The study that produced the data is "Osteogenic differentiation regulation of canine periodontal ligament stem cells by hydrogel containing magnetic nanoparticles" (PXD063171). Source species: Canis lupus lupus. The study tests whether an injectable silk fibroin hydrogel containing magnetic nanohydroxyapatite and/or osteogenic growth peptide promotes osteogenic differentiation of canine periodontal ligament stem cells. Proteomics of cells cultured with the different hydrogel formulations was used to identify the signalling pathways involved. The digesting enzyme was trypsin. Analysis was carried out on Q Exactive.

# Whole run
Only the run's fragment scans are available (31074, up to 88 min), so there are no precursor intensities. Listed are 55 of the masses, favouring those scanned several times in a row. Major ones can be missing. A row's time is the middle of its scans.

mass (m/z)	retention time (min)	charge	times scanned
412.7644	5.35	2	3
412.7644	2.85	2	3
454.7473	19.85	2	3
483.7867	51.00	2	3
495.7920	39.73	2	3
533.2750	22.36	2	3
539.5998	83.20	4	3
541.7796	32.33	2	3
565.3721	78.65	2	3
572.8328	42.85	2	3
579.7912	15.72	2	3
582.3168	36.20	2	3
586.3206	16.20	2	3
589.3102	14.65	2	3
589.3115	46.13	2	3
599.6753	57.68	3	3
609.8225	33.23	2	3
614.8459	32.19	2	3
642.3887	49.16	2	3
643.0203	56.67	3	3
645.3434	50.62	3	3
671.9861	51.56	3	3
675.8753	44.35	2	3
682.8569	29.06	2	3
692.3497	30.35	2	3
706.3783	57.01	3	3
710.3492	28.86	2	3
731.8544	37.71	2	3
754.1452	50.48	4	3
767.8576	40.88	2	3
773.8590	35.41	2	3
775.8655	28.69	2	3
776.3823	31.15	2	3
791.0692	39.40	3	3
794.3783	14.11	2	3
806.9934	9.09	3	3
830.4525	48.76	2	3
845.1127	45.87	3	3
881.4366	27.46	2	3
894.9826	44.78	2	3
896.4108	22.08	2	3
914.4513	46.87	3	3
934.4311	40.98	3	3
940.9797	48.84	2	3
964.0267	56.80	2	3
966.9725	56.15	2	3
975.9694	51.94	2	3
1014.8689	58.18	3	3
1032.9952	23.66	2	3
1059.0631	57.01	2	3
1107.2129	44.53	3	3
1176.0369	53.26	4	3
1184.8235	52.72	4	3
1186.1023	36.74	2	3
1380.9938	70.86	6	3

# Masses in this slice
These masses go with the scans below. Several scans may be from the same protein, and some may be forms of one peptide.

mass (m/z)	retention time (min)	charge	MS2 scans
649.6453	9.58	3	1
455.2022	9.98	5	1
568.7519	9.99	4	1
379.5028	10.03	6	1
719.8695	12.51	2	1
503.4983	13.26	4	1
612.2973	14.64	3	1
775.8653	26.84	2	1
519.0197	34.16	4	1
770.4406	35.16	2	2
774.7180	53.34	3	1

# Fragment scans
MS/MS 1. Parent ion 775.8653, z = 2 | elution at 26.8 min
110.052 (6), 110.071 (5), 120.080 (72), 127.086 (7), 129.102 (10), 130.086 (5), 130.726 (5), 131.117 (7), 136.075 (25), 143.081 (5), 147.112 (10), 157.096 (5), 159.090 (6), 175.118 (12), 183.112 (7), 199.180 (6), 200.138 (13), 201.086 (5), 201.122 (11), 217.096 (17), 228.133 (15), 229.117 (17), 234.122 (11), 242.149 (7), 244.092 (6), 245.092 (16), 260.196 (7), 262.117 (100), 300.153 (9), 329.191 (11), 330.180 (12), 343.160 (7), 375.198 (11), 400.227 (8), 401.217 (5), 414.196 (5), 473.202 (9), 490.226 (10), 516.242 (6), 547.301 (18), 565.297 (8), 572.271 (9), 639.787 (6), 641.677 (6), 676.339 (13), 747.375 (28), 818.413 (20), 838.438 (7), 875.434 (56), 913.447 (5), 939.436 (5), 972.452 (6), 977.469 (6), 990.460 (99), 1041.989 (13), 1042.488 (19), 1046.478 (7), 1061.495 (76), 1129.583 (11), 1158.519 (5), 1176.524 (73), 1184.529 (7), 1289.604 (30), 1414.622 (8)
Assignments: 175.12 -> y1 +R | 329.19 -> y3 +GP | 400.23 -> y4 +A | 547.30 -> y5 +F | 676.34 -> y6 +E | 747.38 -> y7 +A | 818.41 -> y8 +A | 875.43 -> y9 +G | 990.46 -> y10 +D | 1061.50 -> y11 +A | 1176.52 -> y12 +D | 1289.60 -> y13 +L | 262.12 -> b2 +FN | 375.20 -> b3 +L | 490.23 -> b4 +D | 972.45 -> y10-H2O | 1158.52 -> y12-H2O | 245.09 -> b2-NH3 | 473.20 -> b4-NH3 | 234.12 -> a2 | 143.08 -> internal-AA | 200.14 -> internal-NL-CO | 201.09 -> internal-AE | 201.12 -> internal-LD-CO | 228.13 -> internal-NL | 229.12 -> internal-LD | 244.09 -> internal-ADG | 300.15 -> internal-LDA | 343.16 -> internal-NLD | 414.20 -> internal-NLDA | 120.08 -> imm. F
Candidates, best first:
1. FNLDADGAAEFAGPR - very strong, 99%
Protein: Integrin alpha-V (ITGAV, A0A8I3P4U9)

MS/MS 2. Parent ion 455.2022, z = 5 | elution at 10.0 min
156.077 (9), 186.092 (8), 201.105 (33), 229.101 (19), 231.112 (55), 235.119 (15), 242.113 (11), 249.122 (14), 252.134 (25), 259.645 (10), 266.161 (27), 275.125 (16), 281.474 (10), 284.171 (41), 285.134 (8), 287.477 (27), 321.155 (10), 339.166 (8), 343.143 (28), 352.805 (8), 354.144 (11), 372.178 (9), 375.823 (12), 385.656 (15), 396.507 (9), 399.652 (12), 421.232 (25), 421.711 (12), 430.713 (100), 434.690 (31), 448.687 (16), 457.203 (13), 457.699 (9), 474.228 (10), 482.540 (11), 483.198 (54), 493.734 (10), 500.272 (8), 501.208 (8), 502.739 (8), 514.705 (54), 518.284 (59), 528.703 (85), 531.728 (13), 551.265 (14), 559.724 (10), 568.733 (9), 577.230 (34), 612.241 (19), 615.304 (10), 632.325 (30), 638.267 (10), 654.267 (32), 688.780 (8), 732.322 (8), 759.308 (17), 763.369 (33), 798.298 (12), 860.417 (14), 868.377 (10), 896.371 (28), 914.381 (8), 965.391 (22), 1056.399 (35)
Assignments: 284.17 -> y2 +HK | 421.23 -> y3 +H | 518.28 -> y4 +P | 259.65 -> y4^2 | 632.33 -> y5 +N | 763.37 -> y6 +M | 860.42 -> y7 +P | 430.71 -> y7^2 | 287.48 -> y7^3 | 474.23 -> y8^2 +S | 502.74 -> y9^2 +G | 551.27 -> y10^2 +P | 914.38 -> b7 | 266.16 -> y2-H2O | 500.27 -> y4-H2O | 615.30 -> y5-NH3 | 493.73 -> y9-H2O^2 | 612.24 -> b5-H2O | 759.31 -> b6-H2O | 896.37 -> b7-H2O | 448.69 -> b7-H2O^2 | 1056.40 -> b8-H2O | 528.70 -> b8-H2O^2 | 577.23 -> b9-H2O^2 | 654.27 -> b11-H2O^2 | 249.12 -> a2 | 201.11 -> internal-PM-CO | 229.10 -> internal-PM | 235.12 -> internal-PH | 242.11 -> internal-PGS | 252.13 -> internal-PPG | 275.13 -> internal-HH | 285.13 -> internal-HF | 339.17 -> internal-PPGS | 343.14 -> internal-PMN | 372.18 -> internal-PHH | 501.21 -> internal-FSEH
Candidates, best first:
1. EFSEHFHC(+57.02)PPGSPMNPHHK - strong, 95%
Protein: Endothelin-converting enzyme 1 (ECE1, A0A8C0Q530)

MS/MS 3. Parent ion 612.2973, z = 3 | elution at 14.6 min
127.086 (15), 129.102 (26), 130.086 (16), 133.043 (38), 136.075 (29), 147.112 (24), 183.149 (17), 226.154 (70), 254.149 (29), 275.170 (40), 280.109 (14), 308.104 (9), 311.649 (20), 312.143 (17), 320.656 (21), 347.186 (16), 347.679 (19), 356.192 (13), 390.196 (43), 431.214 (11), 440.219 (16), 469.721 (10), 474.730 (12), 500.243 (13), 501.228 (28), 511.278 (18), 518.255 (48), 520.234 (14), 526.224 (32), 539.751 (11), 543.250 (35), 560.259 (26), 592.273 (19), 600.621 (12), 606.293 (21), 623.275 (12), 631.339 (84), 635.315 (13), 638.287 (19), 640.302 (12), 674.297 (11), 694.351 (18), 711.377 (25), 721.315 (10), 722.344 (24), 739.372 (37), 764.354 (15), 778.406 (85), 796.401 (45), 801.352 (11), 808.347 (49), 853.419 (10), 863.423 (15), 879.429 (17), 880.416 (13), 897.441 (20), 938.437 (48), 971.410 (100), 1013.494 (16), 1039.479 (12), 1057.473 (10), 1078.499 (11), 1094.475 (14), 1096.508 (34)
Assignments: 147.11 -> y1 +K | 275.17 -> y3 +GA | 390.20 -> y4 +D | 518.26 -> y5 +Q | 631.34 -> y6 +L | 778.41 -> y7 +F | 938.44 -> y8 +C(+57.02) | 469.72 -> y8^2 | 1039.48 -> y9 +T | 1096.51 -> y10 +G | 543.25 -> b4 | 640.30 -> b5 +P | 320.66 -> b5^2 | 739.37 -> b6 +V | 796.40 -> b7 +G | 897.44 -> b8 +T | 1057.47 -> b9 +C(+57.02) | 129.10 -> y1-H2O | 130.09 -> y1-NH3 | 500.24 -> y5-H2O | 501.23 -> y5-NH3 | 1078.50 -> y10-H2O | 539.75 -> y10-H2O^2 | 526.22 -> b4-NH3 | 623.28 -> b5-NH3 | 311.65 -> b5-H2O^2 | 312.14 -> b5-NH3^2 | 722.34 -> b6-NH3 | 879.43 -> b8-H2O | 880.42 -> b8-NH3 | 440.22 -> b8-H2O^2 | 520.23 -> b9-H2O^2 | 711.38 -> a6 | 606.29 -> p-H2O^3 | 254.15 -> internal-PVG | 280.11 -> internal-C(+57.02)F-CO | 308.10 -> internal-C(+57.02)F | 133.04 -> imm. C(cam)
Candidates, best first:
1. QEREPVGTC(+57.02)FLQDGAK - very strong, 99%
Protein: Integrin alpha-V (ITGAV, A0A8I3P4U9)

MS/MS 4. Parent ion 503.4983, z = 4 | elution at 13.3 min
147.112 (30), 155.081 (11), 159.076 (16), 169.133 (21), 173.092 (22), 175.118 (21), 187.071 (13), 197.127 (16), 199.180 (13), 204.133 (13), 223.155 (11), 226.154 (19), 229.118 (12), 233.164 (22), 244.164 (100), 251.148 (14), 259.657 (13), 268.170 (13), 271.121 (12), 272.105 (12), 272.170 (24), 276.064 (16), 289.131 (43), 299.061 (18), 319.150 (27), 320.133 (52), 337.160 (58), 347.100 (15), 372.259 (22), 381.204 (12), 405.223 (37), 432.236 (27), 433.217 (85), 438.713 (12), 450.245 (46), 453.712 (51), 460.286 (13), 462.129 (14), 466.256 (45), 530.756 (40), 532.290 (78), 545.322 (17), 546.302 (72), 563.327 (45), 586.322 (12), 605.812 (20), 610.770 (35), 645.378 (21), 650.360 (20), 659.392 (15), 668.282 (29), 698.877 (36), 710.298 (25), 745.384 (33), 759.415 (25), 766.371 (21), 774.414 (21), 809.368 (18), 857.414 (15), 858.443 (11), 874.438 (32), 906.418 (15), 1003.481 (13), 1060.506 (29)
Assignments: 147.11 -> y1 +K | 244.16 -> y2 +P | 372.26 -> y3 +K | 532.29 -> y4 +C(+57.02) | 645.38 -> y5 +I | 759.42 -> y6 +N | 874.44 -> y7 +D | 1003.48 -> y8 +E | 1060.51 -> y9 +G | 530.76 -> y9^2 | 610.77 -> y10^2 +C(+57.02) | 668.28 -> y11^2 +D | 337.16 -> b3 +QAH | 450.25 -> b4 +I | 563.33 -> b5 +L | 226.15 -> y2-H2O | 857.41 -> y7-NH3 | 319.15 -> b3-H2O | 320.13 -> b3-NH3 | 432.24 -> b4-H2O | 433.22 -> b4-NH3 | 545.32 -> b5-H2O | 546.30 -> b5-NH3 | 774.41 -> b7-NH3 | 159.08 -> internal-GE-CO | 187.07 -> internal-GE | 223.16 -> internal-HI-CO | 229.12 -> internal-LD | 251.15 -> internal-HI | 276.06 -> internal-DC(+57.02) | 289.13 -> internal-C(+57.02)K | 347.10 -> internal-C(+57.02)GE | 462.13 -> internal-DC(+57.02)GE
Candidates, best first:
1. QAHILLDC(+57.02)GEDNIC(+57.02)KPK - very strong, 99%
Protein: Integrin alpha-V (ITGAV, A0A8I3P4U9)

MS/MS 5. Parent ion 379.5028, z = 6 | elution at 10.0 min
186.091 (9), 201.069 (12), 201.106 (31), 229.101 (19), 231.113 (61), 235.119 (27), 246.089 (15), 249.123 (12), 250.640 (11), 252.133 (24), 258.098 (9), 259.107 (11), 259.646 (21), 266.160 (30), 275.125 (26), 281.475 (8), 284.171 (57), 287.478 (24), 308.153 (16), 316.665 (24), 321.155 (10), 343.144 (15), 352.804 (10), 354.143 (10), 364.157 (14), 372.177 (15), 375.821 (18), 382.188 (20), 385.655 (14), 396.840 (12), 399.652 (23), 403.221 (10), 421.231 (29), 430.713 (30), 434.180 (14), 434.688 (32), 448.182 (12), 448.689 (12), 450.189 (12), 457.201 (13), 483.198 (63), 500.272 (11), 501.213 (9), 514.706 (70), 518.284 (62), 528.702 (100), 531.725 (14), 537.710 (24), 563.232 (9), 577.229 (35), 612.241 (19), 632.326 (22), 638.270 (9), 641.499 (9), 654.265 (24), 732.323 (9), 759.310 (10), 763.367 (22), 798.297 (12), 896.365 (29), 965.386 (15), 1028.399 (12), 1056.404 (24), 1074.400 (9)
The same neutral mass as scan 2, at another charge and at about the same time. Recurring here: scan 2's y2, y3, y4, y4^2, y5, y6, y7^2 and y7^3.
Assignments: 284.17 -> y2 +HK | 421.23 -> y3 +H | 518.28 -> y4 +P | 259.65 -> y4^2 | 632.33 -> y5 +N | 316.67 -> y5^2 | 763.37 -> y6 +M | 382.19 -> y6^2 | 430.71 -> y7^2 +P | 287.48 -> y7^3 | 1074.40 -> b8 | 537.71 -> b8^2 | 266.16 -> y2-H2O | 403.22 -> y3-H2O | 500.27 -> y4-H2O | 308.15 -> y5-NH3^2 | 259.11 -> b2-H2O | 612.24 -> b5-H2O | 759.31 -> b6-H2O | 896.37 -> b7-H2O | 448.69 -> b7-H2O^2 | 1056.40 -> b8-H2O | 528.70 -> b8-H2O^2 | 577.23 -> b9-H2O^2 | 654.27 -> b11-H2O^2 | 249.12 -> a2 | 201.11 -> internal-PM-CO | 229.10 -> internal-PM | 235.12 -> internal-PH | 246.09 -> internal-MN | 252.13 -> internal-PPG | 275.13 -> internal-HH | 343.14 -> internal-PMN | 354.14 -> internal-SEH | 372.18 -> internal-PHH | 501.21 -> internal-FSEH
Candidates, best first:
1. EFSEHFHC(+57.02)PPGSPMNPHHK - strong, 90%
Protein: Endothelin-converting enzyme 1 (ECE1, A0A8C0Q530)

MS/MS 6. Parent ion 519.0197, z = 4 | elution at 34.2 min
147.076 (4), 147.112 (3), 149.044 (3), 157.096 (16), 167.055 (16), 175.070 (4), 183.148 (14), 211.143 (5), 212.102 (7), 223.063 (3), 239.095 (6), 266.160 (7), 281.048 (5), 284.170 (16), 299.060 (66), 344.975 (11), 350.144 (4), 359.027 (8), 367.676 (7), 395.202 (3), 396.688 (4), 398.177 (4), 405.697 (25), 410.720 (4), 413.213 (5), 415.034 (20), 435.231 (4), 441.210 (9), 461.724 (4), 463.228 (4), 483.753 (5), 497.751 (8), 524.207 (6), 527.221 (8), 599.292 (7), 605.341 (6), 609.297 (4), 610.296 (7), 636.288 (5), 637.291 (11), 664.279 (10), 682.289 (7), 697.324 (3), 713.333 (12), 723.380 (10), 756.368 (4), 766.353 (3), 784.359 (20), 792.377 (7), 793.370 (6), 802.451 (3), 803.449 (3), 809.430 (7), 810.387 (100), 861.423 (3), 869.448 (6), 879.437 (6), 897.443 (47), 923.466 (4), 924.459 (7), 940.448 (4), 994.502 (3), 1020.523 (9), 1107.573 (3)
Assignments: 147.11 -> y1 +K | 284.17 -> y2 +H | 413.21 -> y3 +E | 599.29 -> y4 +W | 713.33 -> y5 +N | 810.39 -> y6 +P | 405.70 -> y6^2 | 923.47 -> y7 +I | 1020.52 -> y8 +P | 157.10 -> b2 +GV | 940.45 -> b9 | 266.16 -> y2-H2O | 395.20 -> y3-H2O | 792.38 -> y6-H2O | 396.69 -> y6-H2O^2 | 461.72 -> b9-H2O^2 | 350.14 -> internal-PDH | 398.18 -> internal-PNW | 463.23 -> internal-PDHI | 527.22 -> internal-PNWE | 610.30 -> internal-PDHIF | 664.28 -> internal-PNWEH | 723.38 -> internal-PDHIFL
Candidates, best first:
1. GVSSPDHIFLPIPNWEHK - very strong, 99%
Protein: Integrin alpha-V (ITGAV, A0A8I3P4U9)

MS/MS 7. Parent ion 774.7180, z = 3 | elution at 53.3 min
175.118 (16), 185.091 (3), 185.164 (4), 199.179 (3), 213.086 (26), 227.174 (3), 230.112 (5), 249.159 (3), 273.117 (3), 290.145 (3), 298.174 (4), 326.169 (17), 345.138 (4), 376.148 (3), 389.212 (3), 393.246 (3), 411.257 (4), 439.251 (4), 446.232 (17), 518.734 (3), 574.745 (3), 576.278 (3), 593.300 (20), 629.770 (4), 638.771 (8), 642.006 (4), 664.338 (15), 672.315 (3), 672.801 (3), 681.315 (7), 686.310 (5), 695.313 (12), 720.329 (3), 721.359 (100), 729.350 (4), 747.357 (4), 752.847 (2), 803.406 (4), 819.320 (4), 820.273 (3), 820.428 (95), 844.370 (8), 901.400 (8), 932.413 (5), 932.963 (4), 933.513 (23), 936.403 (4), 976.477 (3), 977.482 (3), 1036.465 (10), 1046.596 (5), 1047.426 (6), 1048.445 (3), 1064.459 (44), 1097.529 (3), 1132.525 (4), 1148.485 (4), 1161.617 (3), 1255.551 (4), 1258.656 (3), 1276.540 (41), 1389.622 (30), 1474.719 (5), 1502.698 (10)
Assignments: 175.12 -> y1 +R | 290.15 -> y2 +D | 389.21 -> y3 +V | 446.23 -> y4 +G | 593.30 -> y5 +F | 664.34 -> y6 +A | 721.36 -> y7 +G | 820.43 -> y8 +V | 933.51 -> y9 +I | 1046.60 -> y10 +L | 1161.62 -> y11 +D | 932.96 -> y17^2 | 1097.53 -> y20^2 +TDI | 230.11 -> b3 +GAT | 345.14 -> b4 +D | 729.35 -> b7 +IDR | 844.37 -> b8 +N(+0.98) | 901.40 -> b9 +G | 1064.46 -> b10 +Y | 1276.54 -> b12 +PD | 638.77 -> b12^2 | 1389.62 -> b13 +L | 695.31 -> b13^2 | 1502.70 -> b14 +I | 273.12 -> y2-NH3 | 576.28 -> y5-NH3 | 803.41 -> y8-NH3 | 1047.43 -> b10-NH3 | 629.77 -> b12-H2O^2 | 686.31 -> b13-H2O^2 | 1036.47 -> a10 | 1474.72 -> a14 | 185.09 -> internal-PD-CO | 199.18 -> internal-LI-CO | 213.09 -> internal-PD | 227.17 -> internal-LI | 326.17 -> internal-PDL | 376.15 -> internal-YPD | 439.25 -> internal-PDLI
Candidates, best first:
1. GATDIDRN(+0.98)GYPDLIVGAFGVDR - very strong, 99%
Protein: Integrin alpha-V (ITGAV, A0A8I3P4U9)

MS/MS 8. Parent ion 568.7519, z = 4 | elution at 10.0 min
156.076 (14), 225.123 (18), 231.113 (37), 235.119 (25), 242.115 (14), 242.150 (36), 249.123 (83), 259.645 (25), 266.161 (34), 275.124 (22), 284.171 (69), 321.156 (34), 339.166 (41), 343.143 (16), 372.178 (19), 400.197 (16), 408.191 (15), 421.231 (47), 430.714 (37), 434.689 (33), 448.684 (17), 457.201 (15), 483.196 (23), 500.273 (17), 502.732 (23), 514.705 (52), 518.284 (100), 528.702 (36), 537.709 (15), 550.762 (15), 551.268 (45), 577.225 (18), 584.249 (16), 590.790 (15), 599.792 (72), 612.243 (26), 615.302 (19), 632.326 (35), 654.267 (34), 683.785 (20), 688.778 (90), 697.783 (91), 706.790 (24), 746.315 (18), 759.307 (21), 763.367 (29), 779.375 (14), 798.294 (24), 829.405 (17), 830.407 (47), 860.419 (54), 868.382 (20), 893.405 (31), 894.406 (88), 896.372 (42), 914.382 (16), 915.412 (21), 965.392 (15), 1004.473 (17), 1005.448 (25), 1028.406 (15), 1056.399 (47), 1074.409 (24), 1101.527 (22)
The same neutral mass as scan 2, in a different charge state and at about the same time. The peaks in common include that scan's y3, y4, y4^2, y5, y6, y7, y7^2 and y10^2.
Assignments: 284.17 -> y2 +HK | 421.23 -> y3 +H | 518.28 -> y4 +P | 259.65 -> y4^2 | 632.33 -> y5 +N | 763.37 -> y6 +M | 860.42 -> y7 +P | 430.71 -> y7^2 | 1004.47 -> y9 +GS | 1101.53 -> y10 +P | 551.27 -> y10^2 | 599.79 -> y11^2 +P | 400.20 -> y11^3 | 914.38 -> b7 | 1074.41 -> b8 +C(+57.02) | 537.71 -> b8^2 | 706.79 -> b12^2 | 266.16 -> y2-H2O | 500.27 -> y4-H2O | 615.30 -> y5-NH3 | 590.79 -> y11-H2O^2 | 612.24 -> b5-H2O | 759.31 -> b6-H2O | 896.37 -> b7-H2O | 448.68 -> b7-H2O^2 | 1056.40 -> b8-H2O | 528.70 -> b8-H2O^2 | 577.23 -> b9-H2O^2 | 654.27 -> b11-H2O^2 | 697.78 -> b12-H2O^2 | 746.32 -> b13-H2O^2 | 249.12 -> a2 | 235.12 -> internal-PH | 242.12 -> internal-PGS | 275.12 -> internal-HH | 339.17 -> internal-PPGS | 343.14 -> internal-PMN | 372.18 -> internal-PHH | 584.25 -> internal-PGSPMN
Candidates, best first:
1. EFSEHFHC(+57.02)PPGSPMNPHHK - very strong, 99%
Protein: Endothelin-converting enzyme 1 (ECE1, A0A8C0Q530)

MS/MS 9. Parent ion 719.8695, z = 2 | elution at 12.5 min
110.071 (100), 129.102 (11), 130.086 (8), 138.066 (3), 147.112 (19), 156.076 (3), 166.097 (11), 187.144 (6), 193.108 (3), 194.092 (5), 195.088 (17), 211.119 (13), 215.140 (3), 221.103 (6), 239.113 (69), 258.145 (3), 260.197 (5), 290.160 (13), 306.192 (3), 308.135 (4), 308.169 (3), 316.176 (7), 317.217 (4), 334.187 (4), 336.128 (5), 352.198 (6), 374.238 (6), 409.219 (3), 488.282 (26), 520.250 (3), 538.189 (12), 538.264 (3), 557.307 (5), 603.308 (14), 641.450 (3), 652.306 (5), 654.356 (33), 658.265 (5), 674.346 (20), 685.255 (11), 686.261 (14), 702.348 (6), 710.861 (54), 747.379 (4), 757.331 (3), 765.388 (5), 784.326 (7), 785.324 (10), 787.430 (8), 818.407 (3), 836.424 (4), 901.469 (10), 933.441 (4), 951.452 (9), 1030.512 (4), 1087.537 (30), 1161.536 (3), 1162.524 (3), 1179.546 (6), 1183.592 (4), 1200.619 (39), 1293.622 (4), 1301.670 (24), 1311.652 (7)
Assignments: 147.11 -> y1 +K | 260.20 -> y2 +L | 317.22 -> y3 +G | 374.24 -> y4 +G | 488.28 -> y5 +N | 603.31 -> y6 +D | 674.35 -> y7 +A | 787.43 -> y8 +I | 901.47 -> y9 +N | 1030.51 -> y10 +E | 1087.54 -> y11 +G | 1200.62 -> y12 +L | 1301.67 -> y13 +T | 239.11 -> b2 +HT | 352.20 -> b3 +L | 409.22 -> b4 +G | 538.26 -> b5 +E | 652.31 -> b6 +N | 765.39 -> b7 +I | 836.42 -> b8 +A | 951.45 -> b9 +D | 1179.55 -> b12 +NGG | 129.10 -> y1-H2O | 130.09 -> y1-NH3 | 1183.59 -> y12-NH3 | 221.10 -> b2-H2O | 334.19 -> b3-H2O | 520.25 -> b5-H2O | 747.38 -> b7-H2O | 818.41 -> b8-H2O | 933.44 -> b9-H2O | 1161.54 -> b12-H2O | 211.12 -> a2 | 710.86 -> p-H2O^2 | 187.14 -> internal-TL-CO | 215.14 -> internal-TL | 110.07 -> imm. H
Candidates, best first:
1. HTLGENIADNGGLK - very strong, 99%
Protein: Endothelin-converting enzyme 1 (ECE1, A0A8C0Q530)

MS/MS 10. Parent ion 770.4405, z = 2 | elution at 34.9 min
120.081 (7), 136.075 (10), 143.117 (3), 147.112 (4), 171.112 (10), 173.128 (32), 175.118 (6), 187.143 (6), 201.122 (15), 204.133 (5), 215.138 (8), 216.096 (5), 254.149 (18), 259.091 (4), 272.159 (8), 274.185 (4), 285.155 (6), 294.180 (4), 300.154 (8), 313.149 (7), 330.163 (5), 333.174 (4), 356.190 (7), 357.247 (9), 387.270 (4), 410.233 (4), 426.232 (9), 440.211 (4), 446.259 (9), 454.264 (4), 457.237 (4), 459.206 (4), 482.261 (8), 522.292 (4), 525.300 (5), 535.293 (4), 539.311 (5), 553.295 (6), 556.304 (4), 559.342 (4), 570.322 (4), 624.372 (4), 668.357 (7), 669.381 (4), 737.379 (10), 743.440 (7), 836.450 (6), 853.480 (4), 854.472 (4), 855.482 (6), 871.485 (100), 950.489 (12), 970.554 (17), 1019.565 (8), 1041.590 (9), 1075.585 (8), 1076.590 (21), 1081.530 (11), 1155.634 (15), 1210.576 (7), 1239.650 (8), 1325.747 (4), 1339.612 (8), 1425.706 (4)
Assignments: 147.11 -> y1 +K | 204.13 -> y2 +G | 333.17 -> y3 +E | 446.26 -> y4 +L | 559.34 -> y5 +I | 871.49 -> y8 +PSQ | 970.55 -> y9 +V | 1041.59 -> y10 +A | 1155.63 -> y11 +N | 1325.75 -> y13 +GL | 215.14 -> b2 +LT | 272.16 -> b3 +G | 570.32 -> b6 +LNA | 853.48 -> b9 +VPS | 254.15 -> b3-H2O | 482.26 -> b5-NH3 | 553.30 -> b6-NH3 | 836.45 -> b9-NH3 | 187.14 -> a2 | 143.12 -> internal-GL-CO | 171.11 -> internal-GL | 216.10 -> internal-SQ | 285.16 -> internal-GLN | 300.15 -> internal-LEG | 313.15 -> internal-PSQ | 356.19 -> internal-GLNA | 426.23 -> internal-PSQI | 668.36 -> internal-PSQILE
Candidates, best first:
1. LTGLNAVPSQILEGK - very strong, 99%
Protein: Integrin alpha-V (ITGAV, A0A8I3P4U9)
Likely interfering peptide: SLEEMNVNTDLFK, 2+, precursor 770.37. Ions: 201.12 -> b2 | 294.18 -> y2 | 330.16 -> b3 | 459.21 -> b4 | 522.29 -> y4 | 737.38 -> y6 | 950.49 -> y8 | 1081.53 -> y9 | 1210.58 -> y10 | 1339.61 -> y11

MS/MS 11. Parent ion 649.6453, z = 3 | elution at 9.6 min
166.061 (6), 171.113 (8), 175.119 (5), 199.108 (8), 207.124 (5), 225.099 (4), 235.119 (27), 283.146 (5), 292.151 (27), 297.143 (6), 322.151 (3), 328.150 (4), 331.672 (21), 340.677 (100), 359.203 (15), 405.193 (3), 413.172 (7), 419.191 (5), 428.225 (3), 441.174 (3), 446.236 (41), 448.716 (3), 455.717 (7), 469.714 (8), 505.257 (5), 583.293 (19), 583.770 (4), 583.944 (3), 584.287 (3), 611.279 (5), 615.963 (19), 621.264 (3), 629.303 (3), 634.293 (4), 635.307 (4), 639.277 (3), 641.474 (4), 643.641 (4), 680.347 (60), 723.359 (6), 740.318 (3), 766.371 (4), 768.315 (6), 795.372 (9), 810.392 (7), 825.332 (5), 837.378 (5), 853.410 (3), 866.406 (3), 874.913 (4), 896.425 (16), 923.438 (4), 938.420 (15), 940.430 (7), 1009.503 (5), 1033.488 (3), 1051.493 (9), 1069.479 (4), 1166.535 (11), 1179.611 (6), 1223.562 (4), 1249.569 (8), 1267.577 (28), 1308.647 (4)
Assignments: 175.12 -> y1 +R | 359.20 -> y3 +PS | 446.24 -> y4 +S | 583.29 -> y5 +H | 292.15 -> y5^2 | 680.35 -> y6 +P | 340.68 -> y6^2 | 795.37 -> y7 +D | 896.43 -> y8 +T | 448.72 -> y8^2 | 1009.50 -> y9 +I | 505.26 -> y9^2 | 1179.61 -> y11 +GL | 1308.65 -> y12 +E | 723.36 -> y13^2 +H | 810.39 -> y15^2 +SS | 874.91 -> y16^2 +E | 923.44 -> y17^2 +P | 615.96 -> y17^3 | 199.11 -> b2 +TP | 328.15 -> b3 +E | 639.28 -> b6 +SSH | 768.32 -> b7 +E | 825.33 -> b8 +G | 413.17 -> b8^2 | 938.42 -> b9 +L | 469.71 -> b9^2 | 1267.58 -> b12 +ITD | 634.29 -> b12^2 | 428.23 -> y4-H2O | 283.15 -> y5-H2O^2 | 331.67 -> y6-H2O^2 | 866.41 -> y16-NH3^2 | 621.26 -> b6-H2O | 1033.49 -> b10-H2O | 1249.57 -> b12-H2O | 171.11 -> a2 | 611.28 -> a6 | 740.32 -> a7 | 643.64 -> p-H2O^3 | 207.12 -> internal-PH-CO | 225.10 -> internal-SH | 235.12 -> internal-PH | 322.15 -> internal-PHS | 441.17 -> internal-ESSH
Candidates, best first:
1. TPESSHEGLITDPHSPSR - very strong, 99%
Protein: Endothelin-converting enzyme 1 (ECE1, A0A8C0Q530)

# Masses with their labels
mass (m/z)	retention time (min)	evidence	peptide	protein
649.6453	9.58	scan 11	TPESSHEGLITDPHSPSR	ECE1
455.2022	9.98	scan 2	EFSEHFHC(+57.02)PPGSPMNPHHK	ECE1
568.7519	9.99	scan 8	EFSEHFHC(+57.02)PPGSPMNPHHK	ECE1
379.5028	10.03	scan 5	EFSEHFHC(+57.02)PPGSPMNPHHK	ECE1
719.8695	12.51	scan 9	HTLGENIADNGGLK	ECE1
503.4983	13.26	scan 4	QAHILLDC(+57.02)GEDNIC(+57.02)KPK	ITGAV
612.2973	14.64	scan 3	QEREPVGTC(+57.02)FLQDGAK	ITGAV
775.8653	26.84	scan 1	FNLDADGAAEFAGPR	ITGAV
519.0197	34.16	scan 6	GVSSPDHIFLPIPNWEHK	ITGAV
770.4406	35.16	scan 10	LTGLNAVPSQILEGK	ITGAV
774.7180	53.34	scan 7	GATDIDRN(+0.98)GYPDLIVGAFGVDR	ITGAV

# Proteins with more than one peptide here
- Scans 1, 3, 4, 6, 7 and 10: 6 peptides of Integrin alpha-V (ITGAV, A0A8I3P4U9). These scans cover residues 35-49, 154-169, 414-428, 444-465, 623-639 and 780-797 of its 1051 residues.
- Scans 2, 5, 8, 9 and 11: 3 peptides of Endothelin-converting enzyme 1 (ECE1, A0A8C0Q530). These scans cover residues 737-750, 793-810 and 822-840 of its 844 residues.